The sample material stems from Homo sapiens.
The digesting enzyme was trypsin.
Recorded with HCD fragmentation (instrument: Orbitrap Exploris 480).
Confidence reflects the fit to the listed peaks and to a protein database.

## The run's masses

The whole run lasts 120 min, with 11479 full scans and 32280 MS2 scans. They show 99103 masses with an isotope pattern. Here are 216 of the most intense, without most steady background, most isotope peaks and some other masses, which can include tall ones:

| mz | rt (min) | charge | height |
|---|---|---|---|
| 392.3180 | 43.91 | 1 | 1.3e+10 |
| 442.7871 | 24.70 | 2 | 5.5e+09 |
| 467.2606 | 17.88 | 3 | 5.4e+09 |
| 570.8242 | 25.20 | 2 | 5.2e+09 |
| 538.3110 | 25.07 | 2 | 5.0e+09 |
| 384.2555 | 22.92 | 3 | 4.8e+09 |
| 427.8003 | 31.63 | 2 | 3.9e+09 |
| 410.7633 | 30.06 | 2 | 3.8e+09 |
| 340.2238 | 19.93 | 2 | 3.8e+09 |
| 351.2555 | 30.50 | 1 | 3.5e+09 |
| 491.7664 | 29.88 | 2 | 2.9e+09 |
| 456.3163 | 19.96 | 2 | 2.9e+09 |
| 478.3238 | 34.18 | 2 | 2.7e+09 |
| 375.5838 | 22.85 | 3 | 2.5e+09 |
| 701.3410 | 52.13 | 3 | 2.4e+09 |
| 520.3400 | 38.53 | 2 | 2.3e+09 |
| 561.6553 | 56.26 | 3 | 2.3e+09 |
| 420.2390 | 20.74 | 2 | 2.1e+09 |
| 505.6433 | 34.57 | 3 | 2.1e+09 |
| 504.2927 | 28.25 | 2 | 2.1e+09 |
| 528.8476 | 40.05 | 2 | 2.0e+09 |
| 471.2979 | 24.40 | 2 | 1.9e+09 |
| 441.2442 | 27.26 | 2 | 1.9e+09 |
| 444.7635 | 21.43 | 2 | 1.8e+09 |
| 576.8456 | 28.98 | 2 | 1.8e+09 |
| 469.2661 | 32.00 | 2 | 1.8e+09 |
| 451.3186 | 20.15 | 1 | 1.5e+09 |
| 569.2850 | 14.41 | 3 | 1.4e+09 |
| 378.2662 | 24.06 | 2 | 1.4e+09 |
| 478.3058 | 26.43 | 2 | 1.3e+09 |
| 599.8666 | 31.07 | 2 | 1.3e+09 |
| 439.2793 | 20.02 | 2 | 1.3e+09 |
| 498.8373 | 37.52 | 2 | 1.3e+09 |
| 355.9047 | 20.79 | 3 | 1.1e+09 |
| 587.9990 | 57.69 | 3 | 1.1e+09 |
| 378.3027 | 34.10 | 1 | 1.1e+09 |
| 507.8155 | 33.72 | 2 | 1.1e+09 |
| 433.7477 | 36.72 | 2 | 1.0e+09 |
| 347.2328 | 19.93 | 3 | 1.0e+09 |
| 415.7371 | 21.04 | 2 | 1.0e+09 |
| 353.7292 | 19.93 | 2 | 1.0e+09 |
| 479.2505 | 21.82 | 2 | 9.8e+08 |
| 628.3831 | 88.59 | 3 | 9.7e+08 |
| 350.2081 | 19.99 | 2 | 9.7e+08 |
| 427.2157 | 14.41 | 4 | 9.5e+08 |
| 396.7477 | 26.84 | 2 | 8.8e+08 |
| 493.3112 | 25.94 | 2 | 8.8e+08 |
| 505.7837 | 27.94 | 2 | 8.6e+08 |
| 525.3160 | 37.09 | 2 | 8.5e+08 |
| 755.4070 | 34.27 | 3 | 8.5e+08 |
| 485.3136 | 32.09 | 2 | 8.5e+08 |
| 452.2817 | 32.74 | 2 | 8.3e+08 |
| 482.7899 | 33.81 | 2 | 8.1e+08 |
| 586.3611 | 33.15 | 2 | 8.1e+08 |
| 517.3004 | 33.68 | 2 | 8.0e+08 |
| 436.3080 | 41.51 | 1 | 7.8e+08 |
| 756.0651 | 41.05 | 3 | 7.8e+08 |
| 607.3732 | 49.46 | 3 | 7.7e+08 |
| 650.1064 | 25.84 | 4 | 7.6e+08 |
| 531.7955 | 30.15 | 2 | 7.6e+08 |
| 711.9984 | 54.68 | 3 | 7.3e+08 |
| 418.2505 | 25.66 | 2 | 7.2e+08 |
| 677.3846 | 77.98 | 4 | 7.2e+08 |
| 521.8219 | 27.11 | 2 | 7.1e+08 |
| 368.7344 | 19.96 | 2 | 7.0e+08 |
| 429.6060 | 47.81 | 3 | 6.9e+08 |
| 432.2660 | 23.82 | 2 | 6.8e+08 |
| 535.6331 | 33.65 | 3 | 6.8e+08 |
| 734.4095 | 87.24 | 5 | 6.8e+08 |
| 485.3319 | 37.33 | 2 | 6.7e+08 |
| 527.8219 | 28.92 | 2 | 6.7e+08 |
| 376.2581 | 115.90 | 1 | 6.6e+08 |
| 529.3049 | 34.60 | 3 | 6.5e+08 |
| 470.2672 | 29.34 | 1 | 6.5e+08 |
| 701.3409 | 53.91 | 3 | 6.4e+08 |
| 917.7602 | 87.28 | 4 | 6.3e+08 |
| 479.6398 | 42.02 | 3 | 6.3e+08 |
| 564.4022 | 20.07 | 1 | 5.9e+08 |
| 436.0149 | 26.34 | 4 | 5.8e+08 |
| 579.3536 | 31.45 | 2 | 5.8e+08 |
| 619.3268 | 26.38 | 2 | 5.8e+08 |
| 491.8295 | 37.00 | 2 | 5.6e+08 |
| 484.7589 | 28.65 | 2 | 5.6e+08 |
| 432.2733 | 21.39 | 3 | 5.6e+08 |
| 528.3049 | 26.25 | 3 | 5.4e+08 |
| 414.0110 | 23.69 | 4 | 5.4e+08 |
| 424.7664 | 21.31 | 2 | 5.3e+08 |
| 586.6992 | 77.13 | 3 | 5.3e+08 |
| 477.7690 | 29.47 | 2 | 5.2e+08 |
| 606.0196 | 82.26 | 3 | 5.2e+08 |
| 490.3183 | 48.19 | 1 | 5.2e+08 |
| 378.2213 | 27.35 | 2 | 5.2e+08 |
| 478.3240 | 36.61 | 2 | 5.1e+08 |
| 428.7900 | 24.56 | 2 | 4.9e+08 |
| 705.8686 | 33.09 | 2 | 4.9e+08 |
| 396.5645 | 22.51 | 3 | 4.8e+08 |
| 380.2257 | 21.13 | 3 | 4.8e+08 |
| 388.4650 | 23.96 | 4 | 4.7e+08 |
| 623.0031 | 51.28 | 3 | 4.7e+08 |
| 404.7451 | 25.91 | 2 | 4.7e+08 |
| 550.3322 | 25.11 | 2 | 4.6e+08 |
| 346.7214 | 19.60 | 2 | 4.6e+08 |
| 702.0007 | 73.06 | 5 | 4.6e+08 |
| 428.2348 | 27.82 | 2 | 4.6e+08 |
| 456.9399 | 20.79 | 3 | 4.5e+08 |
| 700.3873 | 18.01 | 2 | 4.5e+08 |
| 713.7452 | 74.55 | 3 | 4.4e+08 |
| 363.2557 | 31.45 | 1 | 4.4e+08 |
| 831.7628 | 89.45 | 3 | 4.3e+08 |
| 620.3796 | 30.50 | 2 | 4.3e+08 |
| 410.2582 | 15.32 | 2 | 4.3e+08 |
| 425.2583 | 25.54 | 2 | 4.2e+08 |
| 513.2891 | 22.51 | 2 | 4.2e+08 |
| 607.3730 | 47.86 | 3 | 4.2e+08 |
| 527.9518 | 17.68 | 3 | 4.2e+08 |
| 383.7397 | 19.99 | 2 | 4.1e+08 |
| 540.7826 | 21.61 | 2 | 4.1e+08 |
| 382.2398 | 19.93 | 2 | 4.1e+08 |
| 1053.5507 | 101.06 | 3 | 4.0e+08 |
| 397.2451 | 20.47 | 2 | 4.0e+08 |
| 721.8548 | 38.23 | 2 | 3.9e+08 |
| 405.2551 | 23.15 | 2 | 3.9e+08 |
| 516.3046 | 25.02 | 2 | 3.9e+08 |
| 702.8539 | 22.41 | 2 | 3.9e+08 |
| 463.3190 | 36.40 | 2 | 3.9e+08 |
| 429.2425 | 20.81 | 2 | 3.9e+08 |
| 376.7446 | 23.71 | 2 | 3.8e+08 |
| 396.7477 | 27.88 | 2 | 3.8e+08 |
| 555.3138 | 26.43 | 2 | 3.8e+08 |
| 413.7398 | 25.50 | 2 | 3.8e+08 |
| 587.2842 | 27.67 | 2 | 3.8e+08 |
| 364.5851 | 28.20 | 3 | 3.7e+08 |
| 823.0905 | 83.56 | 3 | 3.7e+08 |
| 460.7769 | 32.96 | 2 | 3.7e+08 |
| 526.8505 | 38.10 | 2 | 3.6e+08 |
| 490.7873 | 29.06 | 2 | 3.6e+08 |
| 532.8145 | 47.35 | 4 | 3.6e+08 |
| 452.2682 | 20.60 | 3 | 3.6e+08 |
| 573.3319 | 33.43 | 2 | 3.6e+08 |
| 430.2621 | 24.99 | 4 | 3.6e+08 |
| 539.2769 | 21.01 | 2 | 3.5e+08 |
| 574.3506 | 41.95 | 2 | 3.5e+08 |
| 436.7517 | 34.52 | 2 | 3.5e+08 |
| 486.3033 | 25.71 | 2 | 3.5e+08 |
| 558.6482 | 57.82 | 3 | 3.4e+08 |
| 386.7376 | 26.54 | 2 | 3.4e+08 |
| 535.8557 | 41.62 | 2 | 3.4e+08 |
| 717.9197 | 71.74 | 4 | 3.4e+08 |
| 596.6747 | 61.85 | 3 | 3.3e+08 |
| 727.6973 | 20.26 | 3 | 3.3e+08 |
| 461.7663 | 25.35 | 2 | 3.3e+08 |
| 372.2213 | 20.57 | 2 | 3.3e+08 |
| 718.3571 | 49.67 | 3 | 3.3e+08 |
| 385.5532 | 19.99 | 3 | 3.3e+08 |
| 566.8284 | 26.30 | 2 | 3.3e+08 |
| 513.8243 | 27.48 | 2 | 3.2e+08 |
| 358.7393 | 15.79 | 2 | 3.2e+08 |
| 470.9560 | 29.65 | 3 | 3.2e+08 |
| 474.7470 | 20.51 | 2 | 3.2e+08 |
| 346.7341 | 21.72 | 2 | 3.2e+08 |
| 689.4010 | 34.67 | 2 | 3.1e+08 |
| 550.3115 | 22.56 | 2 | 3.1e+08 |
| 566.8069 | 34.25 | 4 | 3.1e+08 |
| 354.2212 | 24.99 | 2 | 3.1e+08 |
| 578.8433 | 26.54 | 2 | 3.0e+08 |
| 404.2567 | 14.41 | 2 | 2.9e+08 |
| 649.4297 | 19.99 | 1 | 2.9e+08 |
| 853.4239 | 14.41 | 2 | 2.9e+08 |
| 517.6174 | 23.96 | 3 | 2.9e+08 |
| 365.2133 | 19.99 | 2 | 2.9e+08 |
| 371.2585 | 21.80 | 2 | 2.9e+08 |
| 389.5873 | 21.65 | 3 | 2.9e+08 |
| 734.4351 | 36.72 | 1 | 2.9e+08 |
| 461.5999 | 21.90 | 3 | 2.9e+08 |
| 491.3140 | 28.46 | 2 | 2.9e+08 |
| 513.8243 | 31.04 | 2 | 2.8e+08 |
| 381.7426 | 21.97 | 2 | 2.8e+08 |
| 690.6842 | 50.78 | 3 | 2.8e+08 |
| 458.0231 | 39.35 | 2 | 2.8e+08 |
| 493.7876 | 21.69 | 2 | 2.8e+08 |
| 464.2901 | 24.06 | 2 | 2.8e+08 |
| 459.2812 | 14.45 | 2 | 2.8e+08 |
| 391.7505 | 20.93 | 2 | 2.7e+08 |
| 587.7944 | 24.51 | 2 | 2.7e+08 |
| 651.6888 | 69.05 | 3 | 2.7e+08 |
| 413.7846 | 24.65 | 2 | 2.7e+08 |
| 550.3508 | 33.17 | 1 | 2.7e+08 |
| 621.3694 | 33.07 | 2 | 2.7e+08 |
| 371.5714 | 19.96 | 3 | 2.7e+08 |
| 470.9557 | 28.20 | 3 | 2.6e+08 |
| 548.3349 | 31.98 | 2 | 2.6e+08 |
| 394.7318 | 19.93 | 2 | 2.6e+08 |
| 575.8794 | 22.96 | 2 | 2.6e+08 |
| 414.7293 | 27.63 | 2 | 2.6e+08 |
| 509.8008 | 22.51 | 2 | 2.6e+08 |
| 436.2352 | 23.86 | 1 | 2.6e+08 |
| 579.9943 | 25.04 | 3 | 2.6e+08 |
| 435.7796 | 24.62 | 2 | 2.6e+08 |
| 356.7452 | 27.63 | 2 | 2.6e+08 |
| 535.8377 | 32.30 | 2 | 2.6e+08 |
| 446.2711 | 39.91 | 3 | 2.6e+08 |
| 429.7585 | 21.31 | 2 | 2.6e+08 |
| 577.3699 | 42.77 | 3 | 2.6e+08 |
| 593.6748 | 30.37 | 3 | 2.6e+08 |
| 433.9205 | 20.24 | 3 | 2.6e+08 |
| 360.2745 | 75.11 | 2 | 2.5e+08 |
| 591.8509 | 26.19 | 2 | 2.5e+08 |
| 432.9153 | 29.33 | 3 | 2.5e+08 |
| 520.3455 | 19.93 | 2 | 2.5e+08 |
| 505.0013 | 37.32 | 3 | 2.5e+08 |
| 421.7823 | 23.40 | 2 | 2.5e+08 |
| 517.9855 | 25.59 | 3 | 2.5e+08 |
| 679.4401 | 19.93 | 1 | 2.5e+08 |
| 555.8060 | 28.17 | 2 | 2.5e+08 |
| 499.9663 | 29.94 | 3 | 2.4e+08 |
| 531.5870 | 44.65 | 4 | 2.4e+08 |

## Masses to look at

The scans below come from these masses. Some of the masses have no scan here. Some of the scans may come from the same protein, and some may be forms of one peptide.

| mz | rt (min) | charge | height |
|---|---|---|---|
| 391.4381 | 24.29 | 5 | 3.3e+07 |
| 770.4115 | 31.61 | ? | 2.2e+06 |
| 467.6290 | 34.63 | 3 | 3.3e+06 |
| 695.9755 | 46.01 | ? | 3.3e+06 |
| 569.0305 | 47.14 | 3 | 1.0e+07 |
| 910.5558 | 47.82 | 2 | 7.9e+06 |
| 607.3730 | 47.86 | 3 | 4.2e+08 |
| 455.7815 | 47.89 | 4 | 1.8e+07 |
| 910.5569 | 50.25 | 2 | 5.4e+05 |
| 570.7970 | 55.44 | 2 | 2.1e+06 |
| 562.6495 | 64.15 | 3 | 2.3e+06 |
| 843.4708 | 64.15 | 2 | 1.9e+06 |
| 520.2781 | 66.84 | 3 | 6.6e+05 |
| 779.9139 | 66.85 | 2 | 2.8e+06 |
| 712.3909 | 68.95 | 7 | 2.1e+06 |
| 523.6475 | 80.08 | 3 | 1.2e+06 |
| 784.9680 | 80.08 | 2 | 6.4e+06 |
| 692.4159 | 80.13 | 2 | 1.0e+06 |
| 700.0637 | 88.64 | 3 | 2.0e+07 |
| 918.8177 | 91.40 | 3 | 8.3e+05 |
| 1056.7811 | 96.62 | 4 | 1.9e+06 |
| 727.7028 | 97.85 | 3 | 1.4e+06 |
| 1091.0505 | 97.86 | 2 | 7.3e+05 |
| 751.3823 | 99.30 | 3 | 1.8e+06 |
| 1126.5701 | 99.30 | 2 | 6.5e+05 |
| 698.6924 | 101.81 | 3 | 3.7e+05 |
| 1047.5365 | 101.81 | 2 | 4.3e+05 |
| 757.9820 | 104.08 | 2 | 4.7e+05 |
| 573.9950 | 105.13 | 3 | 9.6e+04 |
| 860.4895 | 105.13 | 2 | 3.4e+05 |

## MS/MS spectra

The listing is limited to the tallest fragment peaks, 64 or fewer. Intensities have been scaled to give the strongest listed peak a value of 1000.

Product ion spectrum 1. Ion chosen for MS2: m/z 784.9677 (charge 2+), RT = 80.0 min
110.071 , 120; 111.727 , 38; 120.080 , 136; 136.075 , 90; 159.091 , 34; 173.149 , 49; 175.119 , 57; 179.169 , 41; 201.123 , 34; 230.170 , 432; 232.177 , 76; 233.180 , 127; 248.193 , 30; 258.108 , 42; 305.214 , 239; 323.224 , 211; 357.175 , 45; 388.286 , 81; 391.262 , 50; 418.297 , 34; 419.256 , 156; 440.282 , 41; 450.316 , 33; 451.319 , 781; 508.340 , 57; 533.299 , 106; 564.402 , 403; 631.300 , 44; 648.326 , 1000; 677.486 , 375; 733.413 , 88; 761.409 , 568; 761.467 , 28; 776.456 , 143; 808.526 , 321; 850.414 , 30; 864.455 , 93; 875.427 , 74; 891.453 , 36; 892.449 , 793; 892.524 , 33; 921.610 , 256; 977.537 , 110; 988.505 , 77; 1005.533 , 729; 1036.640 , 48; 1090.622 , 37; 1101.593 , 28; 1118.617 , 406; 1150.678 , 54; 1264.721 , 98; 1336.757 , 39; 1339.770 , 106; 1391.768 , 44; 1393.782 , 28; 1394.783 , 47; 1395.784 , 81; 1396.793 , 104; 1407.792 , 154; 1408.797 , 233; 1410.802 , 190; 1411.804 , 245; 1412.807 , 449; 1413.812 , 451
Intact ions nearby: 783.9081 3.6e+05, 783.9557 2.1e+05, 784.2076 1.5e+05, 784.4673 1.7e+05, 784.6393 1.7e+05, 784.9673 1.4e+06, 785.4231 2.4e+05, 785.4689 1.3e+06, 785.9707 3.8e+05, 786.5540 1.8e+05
Fragment annotation:
y1 +K(tmtpro): 451.32
y2 +I: 564.40
y3 +L: 677.49
y4 +M: 808.53
y5 +I: 921.61
y6 +D: 1036.64
y7 +N: 1150.68
b1 +(tmtpro)-N: 419.26
b2 +N: 533.30
b3 +D: 648.33
b4 +I: 761.41
b5 +M: 892.45
b6 +L: 1005.53
b7 +I: 1118.62
b3-NH3: 631.30
b5-NH3: 875.43
b6-NH3: 988.51
b7-NH3: 1101.59
a1: 391.26
a4: 733.41
a5: 864.46
a6: 977.54
a7: 1090.62
p-NH3++: 776.46
whole tag: 305.21
Matches: {"(tmtpro)-NNDIMLIK(tmtpro)": "99%"}
Source protein: Serine protease 1 (PRSS1, P00760, Bos taurus) (or a close relative), a common contaminant

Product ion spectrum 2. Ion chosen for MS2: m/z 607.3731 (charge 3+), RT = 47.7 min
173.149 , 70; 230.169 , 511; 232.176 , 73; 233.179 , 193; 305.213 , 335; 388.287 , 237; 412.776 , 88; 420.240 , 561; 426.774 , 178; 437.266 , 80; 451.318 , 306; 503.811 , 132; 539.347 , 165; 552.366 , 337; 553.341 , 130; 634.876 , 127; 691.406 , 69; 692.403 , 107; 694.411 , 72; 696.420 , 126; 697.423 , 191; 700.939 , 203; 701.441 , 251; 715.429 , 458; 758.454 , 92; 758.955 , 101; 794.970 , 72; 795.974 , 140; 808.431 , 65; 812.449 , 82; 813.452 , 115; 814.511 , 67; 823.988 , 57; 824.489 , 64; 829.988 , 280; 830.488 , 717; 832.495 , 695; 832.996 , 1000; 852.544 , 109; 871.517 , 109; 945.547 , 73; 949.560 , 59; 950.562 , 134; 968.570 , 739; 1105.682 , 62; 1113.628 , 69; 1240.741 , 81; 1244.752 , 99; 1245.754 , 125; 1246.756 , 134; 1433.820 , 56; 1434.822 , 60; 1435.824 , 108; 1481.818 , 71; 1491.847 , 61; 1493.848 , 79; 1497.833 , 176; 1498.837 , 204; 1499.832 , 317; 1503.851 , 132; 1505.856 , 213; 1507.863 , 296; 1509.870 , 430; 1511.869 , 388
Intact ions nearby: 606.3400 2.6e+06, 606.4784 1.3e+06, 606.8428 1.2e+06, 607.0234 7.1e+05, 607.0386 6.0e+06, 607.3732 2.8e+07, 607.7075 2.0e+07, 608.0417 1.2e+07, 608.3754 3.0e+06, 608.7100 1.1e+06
Fragment annotation:
y1 +K(tmtpro): 451.32
y2 +T: 552.37
y3 +Y: 715.43
y5 +GV: 871.52
y6 +P: 968.57
y7++ +K(tmtpro): 700.94
b1 +(tmtpro)-N(deam): 420.24
b2 +K(tmtpro): 852.54
b2++: 426.77
b4++ +PG: 503.81
b5 +V: 1105.68
b5++: 553.34
b6++ +Y: 634.88
y3-H2O: 697.42
y6-H2O: 950.56
whole tag: 305.21
y7++ M+1: 701.44
Matches: {"(tmtpro)-N(deam)K(tmtpro)PGVYTK(tmtpro)": "99%"}
Source protein: Serine protease 1 (PRSS1, P00760, Bos taurus) (or a close relative), a common contaminant

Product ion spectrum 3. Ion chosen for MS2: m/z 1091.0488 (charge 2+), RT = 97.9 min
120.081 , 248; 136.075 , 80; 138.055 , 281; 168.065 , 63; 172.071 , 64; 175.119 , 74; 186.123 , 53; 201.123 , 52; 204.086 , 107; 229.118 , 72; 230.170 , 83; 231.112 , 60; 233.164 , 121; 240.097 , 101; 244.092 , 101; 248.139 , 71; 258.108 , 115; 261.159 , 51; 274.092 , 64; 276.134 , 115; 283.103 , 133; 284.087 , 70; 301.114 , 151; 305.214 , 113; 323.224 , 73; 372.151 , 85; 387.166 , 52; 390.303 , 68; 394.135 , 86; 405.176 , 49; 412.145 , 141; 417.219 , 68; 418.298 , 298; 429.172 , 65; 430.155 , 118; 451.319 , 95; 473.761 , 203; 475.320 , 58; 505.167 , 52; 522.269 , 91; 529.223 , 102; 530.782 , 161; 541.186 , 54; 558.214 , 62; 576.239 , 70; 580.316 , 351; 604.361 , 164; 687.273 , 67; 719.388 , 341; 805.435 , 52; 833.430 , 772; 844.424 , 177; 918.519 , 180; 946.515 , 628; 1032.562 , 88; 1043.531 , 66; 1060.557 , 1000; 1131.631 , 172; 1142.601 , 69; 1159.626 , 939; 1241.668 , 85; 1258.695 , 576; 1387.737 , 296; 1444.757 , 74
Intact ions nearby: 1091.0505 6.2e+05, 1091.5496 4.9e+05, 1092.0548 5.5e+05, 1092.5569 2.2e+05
Fragment annotation:
b1 +(tmtpro)-L: 418.30
b2 +G: 475.32
b3 +E: 604.36
b4 +D: 719.39
b5 +N: 833.43
b6 +I: 946.52
b7 +N: 1060.56
b8 +V: 1159.63
b9 +V: 1258.70
b10 +E: 1387.74
b11 +G: 1444.76
y2-H2O: 201.12
b7-NH3: 1043.53
b8-NH3: 1142.60
b9-NH3: 1241.67
a1: 390.30
a5: 805.44
a6: 918.52
a7: 1032.56
a8: 1131.63
int. GN: 172.07
int. VE: 229.12
int. FI-CO: 233.16
int. EQ-H2O: 240.10
int. NE: 244.09
int. QF-CO: 248.14
int. EQ: 258.11
int. FI: 261.16
int. QF: 276.13
int. EGN-H2O: 283.10
int. EGN: 301.11
int. NEQ: 372.15
int. EQF-H2O: 387.17
int. EQF: 405.18
int. GNEQ: 429.17
int. EGNE: 430.16
immonium F: 120.08
whole tag: 305.21
Matches: {"(tmtpro)-LGEDNINVVEGNEQFIS": "99%"}
Source protein: Serine protease 1 (PRSS1, P00760, Bos taurus), a common contaminant

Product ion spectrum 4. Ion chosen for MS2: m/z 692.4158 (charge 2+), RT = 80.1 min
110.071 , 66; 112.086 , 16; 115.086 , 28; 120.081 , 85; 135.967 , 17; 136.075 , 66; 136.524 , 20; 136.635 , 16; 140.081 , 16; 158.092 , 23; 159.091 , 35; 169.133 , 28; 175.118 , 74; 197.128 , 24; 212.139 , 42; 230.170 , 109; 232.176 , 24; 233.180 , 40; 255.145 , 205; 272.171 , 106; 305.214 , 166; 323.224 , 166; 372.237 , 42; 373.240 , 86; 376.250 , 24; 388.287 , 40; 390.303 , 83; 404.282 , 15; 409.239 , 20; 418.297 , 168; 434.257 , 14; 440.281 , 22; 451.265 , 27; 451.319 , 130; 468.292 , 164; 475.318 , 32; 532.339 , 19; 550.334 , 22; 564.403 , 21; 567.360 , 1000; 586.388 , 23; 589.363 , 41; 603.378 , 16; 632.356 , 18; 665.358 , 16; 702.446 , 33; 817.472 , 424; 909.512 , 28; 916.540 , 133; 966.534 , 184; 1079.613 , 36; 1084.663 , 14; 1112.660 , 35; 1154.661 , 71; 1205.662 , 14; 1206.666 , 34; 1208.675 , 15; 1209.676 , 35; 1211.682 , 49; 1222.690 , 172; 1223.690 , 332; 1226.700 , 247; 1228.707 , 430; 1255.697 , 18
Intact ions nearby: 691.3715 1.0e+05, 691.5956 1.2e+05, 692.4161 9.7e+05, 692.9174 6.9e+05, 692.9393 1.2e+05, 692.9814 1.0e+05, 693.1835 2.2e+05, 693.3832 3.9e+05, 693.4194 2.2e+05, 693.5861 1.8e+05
Fragment annotation:
y1 +R: 175.12
y2 +P: 272.17
y4 +PV: 468.29
y5 +V: 567.36
y9: 909.51
y10 +G: 966.53
b1 +(tmtpro)-I: 418.30
b2 +G: 475.32
b3 +G: 532.34
b4 +G: 589.36
b5 +I: 702.45
b6 +D: 817.47
b7 +V: 916.54
b9 +PV: 1112.66
y1-NH3: 158.09
y2-NH3: 255.15
y4-NH3: 451.27
y5-NH3: 550.33
y6-NH3: 665.36
a1: 390.30
a9: 1084.66
int. VP-CO: 169.13
int. VP: 197.13
immonium R-NH3: 112.09
whole tag: 305.21
Matches: {"(tmtpro)-IGGGIDVPVPR": "99%"}
Source protein: Far upstream element-binding protein 2 (KHSRP, Q92945)

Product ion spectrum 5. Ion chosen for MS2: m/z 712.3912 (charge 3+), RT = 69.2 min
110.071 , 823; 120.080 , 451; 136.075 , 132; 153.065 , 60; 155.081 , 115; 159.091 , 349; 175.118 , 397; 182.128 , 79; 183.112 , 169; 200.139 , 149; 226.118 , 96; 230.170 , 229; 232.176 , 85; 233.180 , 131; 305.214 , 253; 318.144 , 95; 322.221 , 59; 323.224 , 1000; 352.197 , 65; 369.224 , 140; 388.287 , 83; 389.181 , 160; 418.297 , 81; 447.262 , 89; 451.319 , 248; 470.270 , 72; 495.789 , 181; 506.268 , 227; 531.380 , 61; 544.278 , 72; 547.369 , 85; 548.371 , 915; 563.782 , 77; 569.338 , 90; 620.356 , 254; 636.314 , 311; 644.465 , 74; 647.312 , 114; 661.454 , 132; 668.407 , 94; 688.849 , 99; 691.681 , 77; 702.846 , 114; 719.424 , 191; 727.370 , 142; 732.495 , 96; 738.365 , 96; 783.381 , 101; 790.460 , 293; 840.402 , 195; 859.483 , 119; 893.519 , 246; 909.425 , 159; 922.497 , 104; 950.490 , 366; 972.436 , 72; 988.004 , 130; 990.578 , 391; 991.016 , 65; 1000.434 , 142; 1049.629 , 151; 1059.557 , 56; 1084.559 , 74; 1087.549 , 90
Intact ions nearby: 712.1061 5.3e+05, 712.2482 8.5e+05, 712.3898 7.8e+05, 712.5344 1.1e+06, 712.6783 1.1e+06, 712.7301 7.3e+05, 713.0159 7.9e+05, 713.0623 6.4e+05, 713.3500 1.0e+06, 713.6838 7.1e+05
Fragment annotation: no assignments
Matches: unknown
Seems to contain ions of: (tmtpro)-SDEFGC(cam)M(ox)PPQVVTPPR (3+, m/z 713.02): y1 175.12, y3 369.22, y4 470.27, y5 569.34, b3 636.31, y6 668.41, b4 783.38, b5 840.40, y8 893.52, y9 990.58, b6 1000.43

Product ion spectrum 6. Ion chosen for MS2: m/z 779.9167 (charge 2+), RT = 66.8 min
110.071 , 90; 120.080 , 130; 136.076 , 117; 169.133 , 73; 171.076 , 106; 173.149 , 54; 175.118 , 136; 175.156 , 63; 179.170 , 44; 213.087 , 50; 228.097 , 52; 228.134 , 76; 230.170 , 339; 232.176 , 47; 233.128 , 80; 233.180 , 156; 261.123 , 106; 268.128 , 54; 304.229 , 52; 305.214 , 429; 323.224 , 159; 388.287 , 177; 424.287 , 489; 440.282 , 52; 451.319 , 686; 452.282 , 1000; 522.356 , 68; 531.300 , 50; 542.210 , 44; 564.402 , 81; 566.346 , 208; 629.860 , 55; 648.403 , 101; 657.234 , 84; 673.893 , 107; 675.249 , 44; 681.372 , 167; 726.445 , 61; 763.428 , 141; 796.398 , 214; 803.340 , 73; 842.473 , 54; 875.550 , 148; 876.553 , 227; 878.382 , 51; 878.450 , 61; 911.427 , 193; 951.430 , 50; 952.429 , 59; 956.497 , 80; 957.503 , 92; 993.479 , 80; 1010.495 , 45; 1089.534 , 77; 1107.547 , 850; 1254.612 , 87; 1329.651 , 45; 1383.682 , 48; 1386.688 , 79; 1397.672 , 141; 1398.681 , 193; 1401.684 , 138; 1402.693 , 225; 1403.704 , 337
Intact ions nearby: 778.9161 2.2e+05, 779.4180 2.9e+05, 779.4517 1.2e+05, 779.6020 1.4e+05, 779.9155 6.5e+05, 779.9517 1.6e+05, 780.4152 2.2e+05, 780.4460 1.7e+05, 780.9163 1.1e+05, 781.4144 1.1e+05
Fragment annotation:
y1 +K(tmtpro): 451.32
y2 +D: 566.35
y3 +D: 681.37
y4 +D: 796.40
y5 +D: 911.43
y6 +V: 1010.50
y7 +P: 1107.55
b1 +(tmtpro)-F: 452.28
b3 +PV: 648.40
b4 +D: 763.43
b5 +D: 878.45
b6 +D: 993.48
y7-H2O: 1089.53
a1: 424.29
int. PVDDD: 542.21
int. PVDDDD: 657.23
immonium F: 120.08
whole tag: 305.21
Matches: {"(tmtpro)-FPVDDDDK(tmtpro)": "99%"}
Source protein: Serine protease 1 (PRSS1, P00760, Bos taurus), a common contaminant

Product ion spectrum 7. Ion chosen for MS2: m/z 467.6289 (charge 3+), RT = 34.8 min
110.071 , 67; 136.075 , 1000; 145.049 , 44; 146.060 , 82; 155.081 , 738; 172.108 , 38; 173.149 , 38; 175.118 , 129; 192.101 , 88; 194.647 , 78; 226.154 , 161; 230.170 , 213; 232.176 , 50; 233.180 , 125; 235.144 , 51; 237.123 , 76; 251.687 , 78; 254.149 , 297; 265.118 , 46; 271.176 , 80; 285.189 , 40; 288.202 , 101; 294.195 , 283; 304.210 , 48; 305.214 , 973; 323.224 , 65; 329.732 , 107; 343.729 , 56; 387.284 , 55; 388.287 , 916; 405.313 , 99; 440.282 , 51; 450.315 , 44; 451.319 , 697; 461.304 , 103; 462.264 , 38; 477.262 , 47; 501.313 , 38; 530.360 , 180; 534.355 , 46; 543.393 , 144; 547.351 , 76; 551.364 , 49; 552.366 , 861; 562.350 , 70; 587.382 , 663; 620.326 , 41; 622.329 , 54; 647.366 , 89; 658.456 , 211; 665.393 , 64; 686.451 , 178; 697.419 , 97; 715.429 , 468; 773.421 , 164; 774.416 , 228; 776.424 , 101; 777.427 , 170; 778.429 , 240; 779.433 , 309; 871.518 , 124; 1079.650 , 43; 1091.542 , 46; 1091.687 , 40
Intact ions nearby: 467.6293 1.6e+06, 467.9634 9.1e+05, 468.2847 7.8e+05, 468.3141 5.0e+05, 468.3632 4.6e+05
Relative to scan 2, the neutral mass is about 419.23 Da lighter. The peaks in common include that scan's y1, y2, y3 and y5. Shifted by that mass, divided by the ion's charge: scan 2's b4++ to 294.20 (b3++ here), b5 to 686.45 (b4 here), b5++ to 343.73 (b4++ here).
Fragment annotation:
y1 +K(tmtpro): 451.32
y2 +T: 552.37
y3 +Y: 715.43
y5 +GV: 871.52
b2 +K(tmtpro)P: 530.36
b3 +G: 587.38
b3++: 294.20
b4 +V: 686.45
b4++: 343.73
y2-H2O: 534.36
y3-H2O: 697.42
b3-H2O++: 285.19
a1: 405.31
a4: 658.46
int. PGV: 254.15
immonium Y: 136.08
whole tag: 305.21
Matches: {"K(tmtpro)PGVYTK(tmtpro)": "70%"}
Source protein: Serine protease 1 (PRSS1, P00760, Bos taurus) (or a close relative), a common contaminant, if the peptide is right

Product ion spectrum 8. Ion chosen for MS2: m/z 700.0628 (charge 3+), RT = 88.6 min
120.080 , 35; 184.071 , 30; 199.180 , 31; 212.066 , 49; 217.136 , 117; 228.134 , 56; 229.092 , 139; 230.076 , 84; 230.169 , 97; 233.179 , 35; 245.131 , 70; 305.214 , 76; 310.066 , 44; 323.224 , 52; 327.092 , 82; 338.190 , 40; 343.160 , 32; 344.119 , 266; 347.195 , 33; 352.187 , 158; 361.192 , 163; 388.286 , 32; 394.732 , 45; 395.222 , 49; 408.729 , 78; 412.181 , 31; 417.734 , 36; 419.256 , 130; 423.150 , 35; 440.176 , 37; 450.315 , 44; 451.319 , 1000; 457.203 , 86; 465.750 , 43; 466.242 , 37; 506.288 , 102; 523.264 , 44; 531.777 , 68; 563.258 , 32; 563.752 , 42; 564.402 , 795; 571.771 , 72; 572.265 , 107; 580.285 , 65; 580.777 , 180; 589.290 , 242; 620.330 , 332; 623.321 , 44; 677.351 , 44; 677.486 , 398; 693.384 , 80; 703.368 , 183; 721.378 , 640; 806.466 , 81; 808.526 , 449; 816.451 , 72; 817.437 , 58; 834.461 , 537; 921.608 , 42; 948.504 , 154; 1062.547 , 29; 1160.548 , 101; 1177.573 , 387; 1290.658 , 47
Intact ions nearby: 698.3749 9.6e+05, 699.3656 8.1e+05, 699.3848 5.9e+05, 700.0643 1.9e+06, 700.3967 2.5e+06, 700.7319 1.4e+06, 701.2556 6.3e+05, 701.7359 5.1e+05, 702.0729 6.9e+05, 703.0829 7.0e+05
Compared with scan 1, the neutral mass is about 529.25 Da heavier. The peaks in common include that scan's b1, y1, y2, y3, y4 and y5. Moved by the same mass: that scan's b2 to 1062.55 (b7 here), b3 to 1177.57 (b8 here), b4 to 1290.66 (b9 here).
Fragment annotation:
y1 +K(tmtpro): 451.32
y2 +I: 564.40
y3 +L: 677.49
y4 +M: 808.53
y5 +I: 921.61
b1 +(tmtpro)-N: 419.26
b2 +S: 506.29
b3 +N: 620.33
b4 +T: 721.38
b5 +L: 834.46
b6 +N: 948.50
b7 +N: 1062.55
b8 +D: 1177.57
b9 +I: 1290.66
b4-H2O: 703.37
b5-H2O: 816.45
b5-NH3: 817.44
b8-NH3: 1160.55
a4: 693.38
a5: 806.47
int. IM-CO: 217.14
int. LN: 228.13
int. NN: 229.09
int. ND: 230.08
int. IM: 245.13
int. NDI: 343.16
int. NND: 344.12
int. LNND: 457.20
whole tag: 305.21
Matches: {"(tmtpro)-NSNTLNNDIMLIK(tmtpro)": "99%"}
Source protein: Serine protease 1 (PRSS1, P00760, Bos taurus), a common contaminant

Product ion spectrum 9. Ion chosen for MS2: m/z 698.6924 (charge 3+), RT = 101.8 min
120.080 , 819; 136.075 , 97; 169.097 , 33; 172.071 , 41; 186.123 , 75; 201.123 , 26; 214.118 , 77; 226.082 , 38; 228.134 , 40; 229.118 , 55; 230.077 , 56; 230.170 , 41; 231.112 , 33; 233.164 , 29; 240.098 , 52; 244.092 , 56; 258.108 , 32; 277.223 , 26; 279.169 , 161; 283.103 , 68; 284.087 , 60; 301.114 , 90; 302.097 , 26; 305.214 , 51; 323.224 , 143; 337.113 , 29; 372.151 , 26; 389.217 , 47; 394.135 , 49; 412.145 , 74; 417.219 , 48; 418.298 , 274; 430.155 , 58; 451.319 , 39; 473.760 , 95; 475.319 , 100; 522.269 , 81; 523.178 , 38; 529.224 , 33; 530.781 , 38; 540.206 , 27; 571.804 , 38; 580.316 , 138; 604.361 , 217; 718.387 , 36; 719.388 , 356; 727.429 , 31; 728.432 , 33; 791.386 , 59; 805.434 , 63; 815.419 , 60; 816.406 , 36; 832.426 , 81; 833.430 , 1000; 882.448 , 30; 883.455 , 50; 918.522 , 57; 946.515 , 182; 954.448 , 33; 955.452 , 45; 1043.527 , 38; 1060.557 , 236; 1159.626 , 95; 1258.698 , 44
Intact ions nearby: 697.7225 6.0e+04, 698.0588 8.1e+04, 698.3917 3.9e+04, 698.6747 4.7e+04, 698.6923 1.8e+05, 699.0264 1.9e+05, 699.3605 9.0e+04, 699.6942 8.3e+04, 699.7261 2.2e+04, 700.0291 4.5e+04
Relative to scan 3, the neutral mass is about 87.03 Da lighter. The peaks in common include scan 3's b2, b3, b4, b5, b6, b7, b8 and b9.
Fragment annotation:
y2 +FI: 279.17
b1 +(tmtpro)-L: 418.30
b2 +G: 475.32
b3 +E: 604.36
b4 +D: 719.39
b5 +N: 833.43
b6 +I: 946.52
b7 +N: 1060.56
b8 +V: 1159.63
b9 +V: 1258.70
y3-H2O: 389.22
b5-H2O: 815.42
b5-NH3: 816.41
b7-NH3: 1043.53
a5: 805.43
a6: 918.52
int. GN: 172.07
int. NV-CO: 186.12
int. VE-CO: 201.12
int. NV: 214.12
int. NE-H2O: 226.08
int. NI: 228.13
int. VE: 229.12
int. DN: 230.08
int. EQ-H2O: 240.10
int. NE: 244.09
int. EQ: 258.11
int. EGN-H2O: 283.10
int. GED-H2O: 284.09
int. EGN: 301.11
int. GED: 302.10
int. NEQ: 372.15
int. EGNE: 430.16
immonium F: 120.08
whole tag: 305.21
Matches: {"(tmtpro)-LGEDNINVVEGNEQFI": "99%"}
Source protein: Serine protease 1 (PRSS1, P00760, Bos taurus), a common contaminant

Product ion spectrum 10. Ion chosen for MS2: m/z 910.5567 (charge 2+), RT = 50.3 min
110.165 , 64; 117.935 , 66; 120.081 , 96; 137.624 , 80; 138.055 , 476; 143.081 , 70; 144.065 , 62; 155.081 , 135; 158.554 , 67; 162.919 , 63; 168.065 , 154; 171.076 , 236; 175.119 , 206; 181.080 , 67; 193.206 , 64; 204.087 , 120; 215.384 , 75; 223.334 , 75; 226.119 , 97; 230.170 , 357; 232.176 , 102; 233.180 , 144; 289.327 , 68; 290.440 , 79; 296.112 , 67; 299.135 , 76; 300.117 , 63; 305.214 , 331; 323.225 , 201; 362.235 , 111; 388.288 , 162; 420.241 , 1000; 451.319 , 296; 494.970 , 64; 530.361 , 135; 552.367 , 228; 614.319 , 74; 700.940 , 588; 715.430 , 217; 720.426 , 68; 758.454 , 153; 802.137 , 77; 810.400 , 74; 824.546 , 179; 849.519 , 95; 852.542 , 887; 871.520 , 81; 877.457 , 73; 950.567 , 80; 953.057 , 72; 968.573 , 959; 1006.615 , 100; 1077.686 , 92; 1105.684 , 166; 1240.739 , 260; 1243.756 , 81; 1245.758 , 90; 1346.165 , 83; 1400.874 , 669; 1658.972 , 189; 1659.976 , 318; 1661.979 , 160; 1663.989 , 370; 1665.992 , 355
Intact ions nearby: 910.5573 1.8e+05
The same neutral mass as scan 2, in a different charge state, but 3 min later. The peaks in common include that scan's b2, b5, y1, y2, y3, y5, y6 and y7++.
Fragment annotation:
y1 +K(tmtpro): 451.32
y2 +T: 552.37
y3 +Y: 715.43
y5 +GV: 871.52
y6 +P: 968.57
y7 +K(tmtpro): 1400.87
y7++: 700.94
b1 +(tmtpro)-N(deam): 420.24
b2 +K(tmtpro): 852.54
b4 +PG: 1006.62
b5 +V: 1105.68
y6-H2O: 950.57
a2: 824.55
a5: 1077.69
int. PG: 155.08
int. K(tmtpro)P: 530.36
whole tag: 305.21
Matches: {"(tmtpro)-N(deam)K(tmtpro)PGVYTK(tmtpro)": "99%"}
Source protein: Serine protease 1 (PRSS1, P00760, Bos taurus) (or a close relative), a common contaminant

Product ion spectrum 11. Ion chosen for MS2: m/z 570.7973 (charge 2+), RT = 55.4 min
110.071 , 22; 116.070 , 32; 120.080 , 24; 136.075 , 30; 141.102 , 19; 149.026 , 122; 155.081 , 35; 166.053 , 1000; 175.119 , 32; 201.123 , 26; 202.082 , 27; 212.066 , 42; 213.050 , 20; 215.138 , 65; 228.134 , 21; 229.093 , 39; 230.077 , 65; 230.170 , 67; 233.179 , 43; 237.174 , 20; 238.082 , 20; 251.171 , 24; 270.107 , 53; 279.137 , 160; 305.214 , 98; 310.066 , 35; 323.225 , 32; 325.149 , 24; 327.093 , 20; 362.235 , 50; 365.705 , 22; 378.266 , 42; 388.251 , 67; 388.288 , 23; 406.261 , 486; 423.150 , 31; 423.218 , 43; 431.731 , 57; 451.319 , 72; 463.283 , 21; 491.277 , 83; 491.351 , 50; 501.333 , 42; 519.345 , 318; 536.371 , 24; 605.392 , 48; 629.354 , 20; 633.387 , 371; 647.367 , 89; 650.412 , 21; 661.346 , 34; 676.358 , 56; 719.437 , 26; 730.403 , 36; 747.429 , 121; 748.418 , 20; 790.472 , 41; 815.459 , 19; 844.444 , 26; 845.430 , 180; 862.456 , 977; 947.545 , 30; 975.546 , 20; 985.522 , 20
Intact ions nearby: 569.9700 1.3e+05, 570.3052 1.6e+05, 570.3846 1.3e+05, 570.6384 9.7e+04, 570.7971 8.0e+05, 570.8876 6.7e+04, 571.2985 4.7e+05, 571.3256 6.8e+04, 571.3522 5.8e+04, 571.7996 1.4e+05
Fragment annotation:
y1 +M(ox): 166.05
y2 +I: 279.14
b1 +(tmtpro)-T: 406.26
b2 +L: 519.35
b3 +N: 633.39
b4 +N: 747.43
b5 +D: 862.46
b6 +I: 975.55
y2-CH4SO: 215.14
b2-H2O: 501.33
b4-NH3: 730.40
b5-H2O: 844.44
b5-NH3: 845.43
a1: 378.27
a2: 491.35
a3: 605.39
a4: 719.44
a6: 947.55
int. ND-CO: 202.08
int. LN: 228.13
int. NN: 229.09
int. ND: 230.08
whole tag: 305.21
Matches: {"(tmtpro)-TLNNDIM(ox)": "99%"}
Source protein: Serine protease 1 (PRSS1, P00760, Bos taurus), a common contaminant

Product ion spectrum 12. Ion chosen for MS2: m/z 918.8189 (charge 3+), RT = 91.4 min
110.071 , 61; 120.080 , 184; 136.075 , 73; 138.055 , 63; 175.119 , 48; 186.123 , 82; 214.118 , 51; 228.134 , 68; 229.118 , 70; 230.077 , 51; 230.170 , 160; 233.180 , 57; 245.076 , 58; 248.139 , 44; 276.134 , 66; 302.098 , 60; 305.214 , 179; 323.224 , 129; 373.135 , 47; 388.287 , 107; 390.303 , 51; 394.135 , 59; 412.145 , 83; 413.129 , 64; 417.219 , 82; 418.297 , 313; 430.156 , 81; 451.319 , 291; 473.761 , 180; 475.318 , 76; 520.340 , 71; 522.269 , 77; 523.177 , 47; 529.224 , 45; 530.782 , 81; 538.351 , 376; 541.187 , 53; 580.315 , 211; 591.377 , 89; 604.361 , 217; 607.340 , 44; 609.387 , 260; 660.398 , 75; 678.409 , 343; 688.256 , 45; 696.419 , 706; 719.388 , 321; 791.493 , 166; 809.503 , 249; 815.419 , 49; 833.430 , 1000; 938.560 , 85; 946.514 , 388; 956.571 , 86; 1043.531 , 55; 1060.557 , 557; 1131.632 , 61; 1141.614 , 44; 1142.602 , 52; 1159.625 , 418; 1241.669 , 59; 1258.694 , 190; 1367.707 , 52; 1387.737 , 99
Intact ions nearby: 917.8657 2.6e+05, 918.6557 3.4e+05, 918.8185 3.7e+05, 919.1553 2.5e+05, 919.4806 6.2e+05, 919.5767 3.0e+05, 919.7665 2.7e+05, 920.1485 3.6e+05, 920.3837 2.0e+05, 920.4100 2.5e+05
Fragment annotation:
y1 +K(tmtpro): 451.32
y2 +S: 538.35
y3 +A: 609.39
y4 +S: 696.42
y5 +I: 809.50
y6 +F: 956.57
y8++ +EQ: 607.34
y10 +GN(-nh3): 1367.71
b1 +(tmtpro)-L: 418.30
b2 +G: 475.32
b3 +E: 604.36
b4 +D: 719.39
b5 +N: 833.43
b6 +I: 946.51
b7 +N: 1060.56
b8 +V: 1159.63
b9 +V: 1258.69
b10 +E: 1387.74
y2-H2O: 520.34
y3-H2O: 591.38
y4-H2O: 678.41
y5-H2O: 791.49
y6-H2O: 938.56
b5-H2O: 815.42
b7-NH3: 1043.53
b8-H2O: 1141.61
b8-NH3: 1142.60
b9-NH3: 1241.67
a1: 390.30
a8: 1131.63
int. NV-CO: 186.12
int. NV: 214.12
int. NI: 228.13
int. VE: 229.12
int. DN: 230.08
int. ED: 245.08
int. QF-CO: 248.14
int. QF: 276.13
int. GED: 302.10
int. GN(-nh3)EQ: 412.15
int. EGN(-nh3)E: 413.13
immonium F: 120.08
whole tag: 305.21
Matches: {"(tmtpro)-LGEDNINVVEGN(-nh3)EQFISASK(tmtpro)": "40%", "(tmtpro)-LGEDNINVVEGNEQ(-nh3)FISASK(tmtpro)": "30%"}
Source protein: Serine protease 1 (PRSS1, P00760, Bos taurus), a common contaminant, if the peptide is right

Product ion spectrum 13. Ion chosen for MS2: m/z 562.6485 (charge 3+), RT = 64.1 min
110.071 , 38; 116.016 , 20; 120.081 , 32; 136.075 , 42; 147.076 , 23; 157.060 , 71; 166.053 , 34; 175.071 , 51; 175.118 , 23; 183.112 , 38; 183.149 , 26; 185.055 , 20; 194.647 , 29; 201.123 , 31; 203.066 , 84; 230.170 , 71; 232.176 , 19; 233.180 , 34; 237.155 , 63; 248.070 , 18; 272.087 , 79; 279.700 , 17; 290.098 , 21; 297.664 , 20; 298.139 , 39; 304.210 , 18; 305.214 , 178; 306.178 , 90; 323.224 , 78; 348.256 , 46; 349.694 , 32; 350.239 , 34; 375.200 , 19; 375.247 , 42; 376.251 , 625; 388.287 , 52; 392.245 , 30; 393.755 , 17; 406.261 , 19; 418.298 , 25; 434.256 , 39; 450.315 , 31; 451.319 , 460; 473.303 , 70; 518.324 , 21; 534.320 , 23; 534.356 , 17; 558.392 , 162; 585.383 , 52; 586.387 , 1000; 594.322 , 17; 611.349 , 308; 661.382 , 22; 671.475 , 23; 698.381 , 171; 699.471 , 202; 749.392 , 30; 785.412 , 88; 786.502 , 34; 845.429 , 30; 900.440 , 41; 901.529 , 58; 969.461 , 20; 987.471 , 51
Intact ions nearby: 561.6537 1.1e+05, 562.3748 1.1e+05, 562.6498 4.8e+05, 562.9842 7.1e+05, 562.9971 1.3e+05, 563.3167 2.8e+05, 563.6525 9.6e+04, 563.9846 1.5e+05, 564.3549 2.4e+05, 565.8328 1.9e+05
Fragment annotation:
y1 +K(tmtpro): 451.32
y2 +C(cam): 611.35
y2++: 306.18
y3 +S: 698.38
y3++: 349.69
y4 +S: 785.41
y5 +D: 900.44
y6 +S: 987.47
b1 +(tmtpro)-A: 376.25
b2 +P: 473.30
b3 +I: 586.39
b4 +L: 699.47
b5 +S: 786.50
b6 +D: 901.53
y2-NH3: 594.32
y2-NH3++: 297.66
y6-H2O: 969.46
a1: 348.26
a3: 558.39
a4: 671.48
int. SS-CO: 147.08
int. SS-H2O: 157.06
int. SS: 175.07
int. LS-H2O: 183.11
int. SD-H2O: 185.06
int. LS: 201.12
int. SD: 203.07
int. SC(cam): 248.07
int. SDS-H2O: 272.09
int. SDS: 290.10
whole tag: 305.21
Matches: {"(tmtpro)-APILSDSSC(cam)K(tmtpro)": "99%"}
Source protein: Serine protease 1 (PRSS1, P00760, Bos taurus), a common contaminant

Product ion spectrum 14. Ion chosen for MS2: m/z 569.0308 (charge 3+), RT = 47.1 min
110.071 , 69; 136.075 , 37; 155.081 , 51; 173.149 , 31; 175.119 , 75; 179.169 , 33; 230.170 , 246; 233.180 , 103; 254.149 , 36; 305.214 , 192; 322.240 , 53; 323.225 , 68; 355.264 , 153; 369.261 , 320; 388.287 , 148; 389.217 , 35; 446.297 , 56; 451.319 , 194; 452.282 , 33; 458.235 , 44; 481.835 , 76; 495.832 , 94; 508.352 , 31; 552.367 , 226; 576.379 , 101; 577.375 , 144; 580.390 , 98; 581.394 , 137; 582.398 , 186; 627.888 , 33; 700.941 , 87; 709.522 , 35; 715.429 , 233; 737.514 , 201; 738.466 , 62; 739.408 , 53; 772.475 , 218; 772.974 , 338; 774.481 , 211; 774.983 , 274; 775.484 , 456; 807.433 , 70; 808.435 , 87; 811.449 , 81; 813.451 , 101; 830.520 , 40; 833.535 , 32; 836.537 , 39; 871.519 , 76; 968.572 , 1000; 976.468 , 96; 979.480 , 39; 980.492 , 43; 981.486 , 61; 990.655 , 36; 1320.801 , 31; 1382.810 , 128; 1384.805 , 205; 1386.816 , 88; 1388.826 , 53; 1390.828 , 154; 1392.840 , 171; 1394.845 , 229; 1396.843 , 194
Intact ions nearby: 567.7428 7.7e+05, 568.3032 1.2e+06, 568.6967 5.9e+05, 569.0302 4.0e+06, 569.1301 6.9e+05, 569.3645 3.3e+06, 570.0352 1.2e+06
Against scan 2, the neutral mass is about 115.03 Da lighter. The peaks in common include scan 2's y1, y2, y3, y5 and y6. Moved by the same mass, divided by the ion's charge: that scan's b2 to 737.51 (b1 here), b2++ to 369.26 (b1++ here), b4++ to 446.30 (b3++ here), b5 to 990.66 (b4 here), b5++ to 495.83 (b4++ here).
Fragment annotation:
y1 +K(tmtpro): 451.32
y2 +T: 552.37
y3 +Y: 715.43
y5 +GV: 871.52
y6 +P: 968.57
b1 +(tmtpro)-K(tmtpro): 737.51
b1++: 369.26
b3++ +PG: 446.30
b4 +V: 990.66
b4++: 495.83
b6++ +YT: 627.89
a1: 709.52
int. PGV: 254.15
immonium Y: 136.08
whole tag: 305.21
Matches: {"(tmtpro)-K(tmtpro)PGVYTK(tmtpro)": "99%"}
Source protein: Serine protease 1 (PRSS1, P00760, Bos taurus) (or a close relative), a common contaminant

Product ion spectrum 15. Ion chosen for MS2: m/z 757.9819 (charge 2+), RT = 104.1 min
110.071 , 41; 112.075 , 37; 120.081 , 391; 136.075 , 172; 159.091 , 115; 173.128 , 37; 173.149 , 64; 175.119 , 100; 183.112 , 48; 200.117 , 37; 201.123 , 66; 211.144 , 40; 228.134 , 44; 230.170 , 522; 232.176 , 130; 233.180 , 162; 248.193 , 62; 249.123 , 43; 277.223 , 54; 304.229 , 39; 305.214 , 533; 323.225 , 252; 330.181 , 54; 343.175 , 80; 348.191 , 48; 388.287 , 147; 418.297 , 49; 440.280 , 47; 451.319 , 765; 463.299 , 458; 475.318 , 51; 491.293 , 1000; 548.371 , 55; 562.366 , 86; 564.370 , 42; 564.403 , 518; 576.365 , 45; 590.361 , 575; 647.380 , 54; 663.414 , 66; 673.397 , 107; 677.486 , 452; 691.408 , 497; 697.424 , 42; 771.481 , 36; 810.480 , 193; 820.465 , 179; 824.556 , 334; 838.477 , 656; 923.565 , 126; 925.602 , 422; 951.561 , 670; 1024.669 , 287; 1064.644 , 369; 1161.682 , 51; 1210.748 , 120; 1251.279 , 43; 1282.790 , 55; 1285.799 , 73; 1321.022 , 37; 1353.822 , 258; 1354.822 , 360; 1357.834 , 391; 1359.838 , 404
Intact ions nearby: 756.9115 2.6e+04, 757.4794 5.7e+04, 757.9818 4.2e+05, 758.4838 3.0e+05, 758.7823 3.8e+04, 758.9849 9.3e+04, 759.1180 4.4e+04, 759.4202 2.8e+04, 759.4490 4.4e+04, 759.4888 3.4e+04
Fragment annotation:
y1 +K(tmtpro): 451.32
y2 +L: 564.40
y3 +L: 677.49
y4 +F: 824.56
y5 +T: 925.60
y6 +V: 1024.67
b1 +(tmtpro)-W: 491.29
b2 +V: 590.36
b3 +T: 691.41
b4 +F: 838.48
b5 +L: 951.56
b6 +L: 1064.64
b3-H2O: 673.40
b4-H2O: 820.47
a2: 562.37
a3: 663.41
a4: 810.48
a5: 923.57
int. VT-CO: 173.13
int. VT-H2O: 183.11
int. VT: 201.12
int. TF: 249.12
int. VTF-H2O: 330.18
int. VTF: 348.19
immonium F: 120.08
immonium W: 159.09
whole tag: 305.21
Matches: {"(tmtpro)-WVTFLLK(tmtpro)": "99%"}
Source protein: Myoferlin (MYOF, Q9NZM1)

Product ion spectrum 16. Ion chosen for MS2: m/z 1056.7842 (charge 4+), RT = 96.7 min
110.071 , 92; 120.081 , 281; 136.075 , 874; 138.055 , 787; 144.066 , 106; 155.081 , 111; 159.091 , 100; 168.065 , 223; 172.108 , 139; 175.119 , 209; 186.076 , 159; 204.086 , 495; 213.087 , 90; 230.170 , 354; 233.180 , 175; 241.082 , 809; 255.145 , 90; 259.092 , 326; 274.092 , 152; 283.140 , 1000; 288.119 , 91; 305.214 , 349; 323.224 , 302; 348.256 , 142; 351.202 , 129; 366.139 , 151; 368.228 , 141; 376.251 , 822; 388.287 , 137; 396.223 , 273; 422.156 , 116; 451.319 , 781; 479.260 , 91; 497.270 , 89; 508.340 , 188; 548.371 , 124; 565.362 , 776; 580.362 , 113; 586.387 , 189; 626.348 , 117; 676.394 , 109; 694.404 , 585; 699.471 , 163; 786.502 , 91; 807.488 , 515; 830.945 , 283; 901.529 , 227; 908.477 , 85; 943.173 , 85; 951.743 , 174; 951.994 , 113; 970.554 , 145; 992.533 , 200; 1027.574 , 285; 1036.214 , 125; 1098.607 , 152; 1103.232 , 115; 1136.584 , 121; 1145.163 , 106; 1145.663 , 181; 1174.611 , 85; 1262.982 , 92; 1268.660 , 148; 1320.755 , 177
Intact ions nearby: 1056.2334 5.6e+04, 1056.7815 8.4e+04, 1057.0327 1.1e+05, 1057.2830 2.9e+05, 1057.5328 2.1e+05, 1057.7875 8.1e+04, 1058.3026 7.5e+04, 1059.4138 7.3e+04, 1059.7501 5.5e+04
Fragment annotation:
y1 +K(tmtpro): 451.32
y2 +G: 508.34
y3 +G: 565.36
y4 +E: 694.40
y5 +L: 807.49
y6 +Y: 970.55
y7 +G: 1027.57
y8 +A: 1098.61
b1 +(tmtpro)-A: 376.25
b3 +PI: 586.39
b4 +L: 699.47
b5 +S: 786.50
b6 +D: 901.53
y4-H2O: 676.39
a1: 348.26
int. PGQ: 283.14
int. PGQI: 396.22
int. PGQIT: 497.27
immonium F: 120.08
immonium Y: 136.08
whole tag: 305.21
Matches: {"(tmtpro)-APILSDSSC(cam)K(tmtpro)SAYPGQITSN(deam)MFC(cam)AGYLEGGK(tmtpro) selected as M+1": "45%", "(tmtpro)-APILSDSSC(cam)K(tmtpro)SAYPGQ(deam)ITSNMFC(cam)AGYLEGGK(tmtpro) selected as M+1": "40%"}
Source protein: Serine protease 1 (PRSS1, P00760, Bos taurus), a common contaminant

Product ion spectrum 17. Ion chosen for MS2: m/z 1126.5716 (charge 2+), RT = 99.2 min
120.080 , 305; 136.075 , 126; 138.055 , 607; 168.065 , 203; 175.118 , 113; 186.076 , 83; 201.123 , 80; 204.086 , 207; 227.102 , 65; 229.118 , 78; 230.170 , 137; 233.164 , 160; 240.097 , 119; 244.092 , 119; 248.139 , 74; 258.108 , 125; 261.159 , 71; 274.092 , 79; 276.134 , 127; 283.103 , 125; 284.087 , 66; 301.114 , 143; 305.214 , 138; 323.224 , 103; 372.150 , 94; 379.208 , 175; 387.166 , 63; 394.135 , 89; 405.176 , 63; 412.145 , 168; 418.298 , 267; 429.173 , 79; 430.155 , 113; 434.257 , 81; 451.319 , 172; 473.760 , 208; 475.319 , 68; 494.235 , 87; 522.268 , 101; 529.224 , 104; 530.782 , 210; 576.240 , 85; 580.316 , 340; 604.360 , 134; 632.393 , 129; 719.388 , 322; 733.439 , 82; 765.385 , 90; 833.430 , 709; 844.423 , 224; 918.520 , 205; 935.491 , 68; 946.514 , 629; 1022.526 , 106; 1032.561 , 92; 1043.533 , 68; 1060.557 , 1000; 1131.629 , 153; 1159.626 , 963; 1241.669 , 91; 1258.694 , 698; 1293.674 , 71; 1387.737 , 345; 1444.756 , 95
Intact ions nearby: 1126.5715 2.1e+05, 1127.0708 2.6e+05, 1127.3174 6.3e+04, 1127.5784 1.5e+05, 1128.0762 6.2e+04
Relative to scan 3, this peptide measures about 71.05 Da heavier. Recurring here: that scan's b4, b5, b6, b7, b8, b9, b10 and b11.
Fragment annotation:
b1 +(tmtpro)-L: 418.30
b2 +G: 475.32
b3 +E: 604.36
b4 +D: 719.39
b5 +N: 833.43
b6 +I: 946.51
b7 +N: 1060.56
b8 +V: 1159.63
b9 +V: 1258.69
b10 +E: 1387.74
b11 +G: 1444.76
b7-NH3: 1043.53
b9-NH3: 1241.67
a6: 918.52
a7: 1032.56
a8: 1131.63
int. IS: 201.12
int. VE: 229.12
int. FI-CO: 233.16
int. EQ-H2O: 240.10
int. NE: 244.09
int. QF-CO: 248.14
int. EQ: 258.11
int. FI: 261.16
int. QF: 276.13
int. EGN-H2O: 283.10
int. EGN: 301.11
int. NEQ: 372.15
int. EQF-H2O: 387.17
int. EQF: 405.18
int. GNEQ: 429.17
int. EGNE: 430.16
immonium F: 120.08
whole tag: 305.21
Matches: {"(tmtpro)-LGEDNINVVEGNEQFISA": "99%"}
Source protein: Serine protease 1 (PRSS1, P00760, Bos taurus), a common contaminant

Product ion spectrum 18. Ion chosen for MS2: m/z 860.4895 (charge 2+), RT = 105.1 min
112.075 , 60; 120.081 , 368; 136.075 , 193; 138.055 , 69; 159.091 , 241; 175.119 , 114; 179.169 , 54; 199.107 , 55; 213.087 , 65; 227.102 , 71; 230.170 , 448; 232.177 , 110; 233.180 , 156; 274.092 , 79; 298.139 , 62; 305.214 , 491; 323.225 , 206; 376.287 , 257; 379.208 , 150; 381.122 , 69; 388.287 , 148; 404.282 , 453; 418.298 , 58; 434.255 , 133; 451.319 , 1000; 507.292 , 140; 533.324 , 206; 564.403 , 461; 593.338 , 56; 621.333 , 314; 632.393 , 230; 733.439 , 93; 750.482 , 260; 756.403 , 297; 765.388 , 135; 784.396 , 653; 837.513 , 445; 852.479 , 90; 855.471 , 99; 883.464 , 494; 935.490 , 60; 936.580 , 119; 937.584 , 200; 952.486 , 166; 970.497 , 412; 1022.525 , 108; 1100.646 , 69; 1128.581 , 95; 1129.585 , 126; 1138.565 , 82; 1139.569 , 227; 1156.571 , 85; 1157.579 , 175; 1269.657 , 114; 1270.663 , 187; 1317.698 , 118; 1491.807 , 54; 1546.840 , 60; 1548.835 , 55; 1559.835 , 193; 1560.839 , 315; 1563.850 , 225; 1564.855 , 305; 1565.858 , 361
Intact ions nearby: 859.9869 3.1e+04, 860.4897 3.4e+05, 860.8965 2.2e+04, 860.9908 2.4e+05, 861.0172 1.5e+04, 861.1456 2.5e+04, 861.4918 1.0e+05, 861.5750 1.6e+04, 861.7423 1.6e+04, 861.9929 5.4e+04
Fragment annotation:
y1 +K(tmtpro): 451.32
y2 +I: 564.40
y3 +W: 750.48
y4 +S: 837.51
y5 +V: 936.58
b1 +(tmtpro)-V: 404.28
b2 +C: 507.29
b3 +N: 621.33
b4 +Y: 784.40
b5 +V: 883.46
b6 +S: 970.50
b7 +W: 1156.57
b8 +I: 1269.66
b6-H2O: 952.49
b7-H2O: 1138.57
a1: 376.29
a3: 593.34
a4: 756.40
a5: 855.47
a7: 1128.58
int. CNY: 381.12
immonium Y: 136.08
immonium W: 159.09
whole tag: 305.21
a7 M+1: 1129.59
Matches: {"(tmtpro)-VCNYVSWIK(tmtpro)": "99%"}
Source protein: Serine protease 1 (PRSS1, P00760, Bos taurus), a common contaminant

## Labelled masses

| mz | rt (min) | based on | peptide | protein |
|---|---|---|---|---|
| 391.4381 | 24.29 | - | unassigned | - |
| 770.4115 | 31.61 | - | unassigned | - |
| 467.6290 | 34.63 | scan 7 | K(tmtpro)PGVYTK(tmtpro) (uncertain) | PRSS1 of Bos taurus (or a close relative), a contaminant, if the peptide is right |
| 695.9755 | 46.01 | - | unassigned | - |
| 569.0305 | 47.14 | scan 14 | (tmtpro)-K(tmtpro)PGVYTK(tmtpro) | PRSS1 of Bos taurus (or a close relative), a contaminant |
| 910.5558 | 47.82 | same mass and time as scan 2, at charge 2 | (tmtpro)-N(deam)K(tmtpro)PGVYTK(tmtpro) | PRSS1 of Bos taurus (or a close relative), a contaminant |
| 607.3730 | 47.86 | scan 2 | (tmtpro)-N(deam)K(tmtpro)PGVYTK(tmtpro) | PRSS1 of Bos taurus (or a close relative), a contaminant |
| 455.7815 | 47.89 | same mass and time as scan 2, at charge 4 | (tmtpro)-N(deam)K(tmtpro)PGVYTK(tmtpro) | PRSS1 of Bos taurus (or a close relative), a contaminant |
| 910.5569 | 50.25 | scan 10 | (tmtpro)-N(deam)K(tmtpro)PGVYTK(tmtpro) | PRSS1 of Bos taurus (or a close relative), a contaminant |
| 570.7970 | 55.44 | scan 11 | (tmtpro)-TLNNDIM(ox) | PRSS1 of Bos taurus, a contaminant |
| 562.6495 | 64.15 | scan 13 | (tmtpro)-APILSDSSC(cam)K(tmtpro) | PRSS1 of Bos taurus, a contaminant |
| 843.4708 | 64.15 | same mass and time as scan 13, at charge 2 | (tmtpro)-APILSDSSC(cam)K(tmtpro) | PRSS1 of Bos taurus, a contaminant |
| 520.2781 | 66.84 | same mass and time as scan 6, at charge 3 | (tmtpro)-FPVDDDDK(tmtpro) | PRSS1 of Bos taurus, a contaminant |
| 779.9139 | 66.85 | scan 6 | (tmtpro)-FPVDDDDK(tmtpro) | PRSS1 of Bos taurus, a contaminant |
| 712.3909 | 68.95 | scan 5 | unassigned | - |
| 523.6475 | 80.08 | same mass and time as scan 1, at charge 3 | (tmtpro)-NNDIMLIK(tmtpro) | PRSS1 of Bos taurus (or a close relative), a contaminant |
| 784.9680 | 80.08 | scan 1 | (tmtpro)-NNDIMLIK(tmtpro) | PRSS1 of Bos taurus (or a close relative), a contaminant |
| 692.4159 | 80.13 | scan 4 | (tmtpro)-IGGGIDVPVPR | KHSRP |
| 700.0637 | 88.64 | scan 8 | (tmtpro)-NSNTLNNDIMLIK(tmtpro) | PRSS1 of Bos taurus, a contaminant |
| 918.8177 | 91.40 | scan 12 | (tmtpro)-LGEDNINVVEGN(-nh3)EQFISASK(tmtpro) (only a guess) | PRSS1 of Bos taurus, a contaminant, if the peptide is right |
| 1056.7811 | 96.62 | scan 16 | (tmtpro)-APILSDSSC(cam)K(tmtpro)SAYPGQITSN(deam)MFC(cam)AGYLEGGK(tmtpro) selected as M+1 (uncertain) | PRSS1 of Bos taurus, a contaminant |
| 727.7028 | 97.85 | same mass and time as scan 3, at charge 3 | (tmtpro)-LGEDNINVVEGNEQFIS | PRSS1 of Bos taurus, a contaminant |
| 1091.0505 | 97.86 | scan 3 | (tmtpro)-LGEDNINVVEGNEQFIS | PRSS1 of Bos taurus, a contaminant |
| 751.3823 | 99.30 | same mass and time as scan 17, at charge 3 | (tmtpro)-LGEDNINVVEGNEQFISA | PRSS1 of Bos taurus, a contaminant |
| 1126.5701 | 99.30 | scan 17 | (tmtpro)-LGEDNINVVEGNEQFISA | PRSS1 of Bos taurus, a contaminant |
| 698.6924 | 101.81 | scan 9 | (tmtpro)-LGEDNINVVEGNEQFI | PRSS1 of Bos taurus, a contaminant |
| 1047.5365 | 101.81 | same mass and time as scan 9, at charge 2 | (tmtpro)-LGEDNINVVEGNEQFI | PRSS1 of Bos taurus, a contaminant |
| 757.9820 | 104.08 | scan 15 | (tmtpro)-WVTFLLK(tmtpro) | MYOF |
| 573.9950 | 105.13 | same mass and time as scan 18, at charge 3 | (tmtpro)-VCNYVSWIK(tmtpro) | PRSS1 of Bos taurus, a contaminant |
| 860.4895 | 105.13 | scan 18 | (tmtpro)-VCNYVSWIK(tmtpro) | PRSS1 of Bos taurus, a contaminant |

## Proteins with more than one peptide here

- Scans 1, 2, 3, 6, 8, 9, 10, 11, 13, 14, 16, 17 and 18: 12 peptides of Serine protease 1 (PRSS1, P00760, Bos taurus), a common contaminant. These scans cover residues 16-23, 73-90, 100-112, 163-193 and 224-240 of its 246 residues. 3 of the peptides could also come from a close relative. Scans 7 and 12 may belong here too.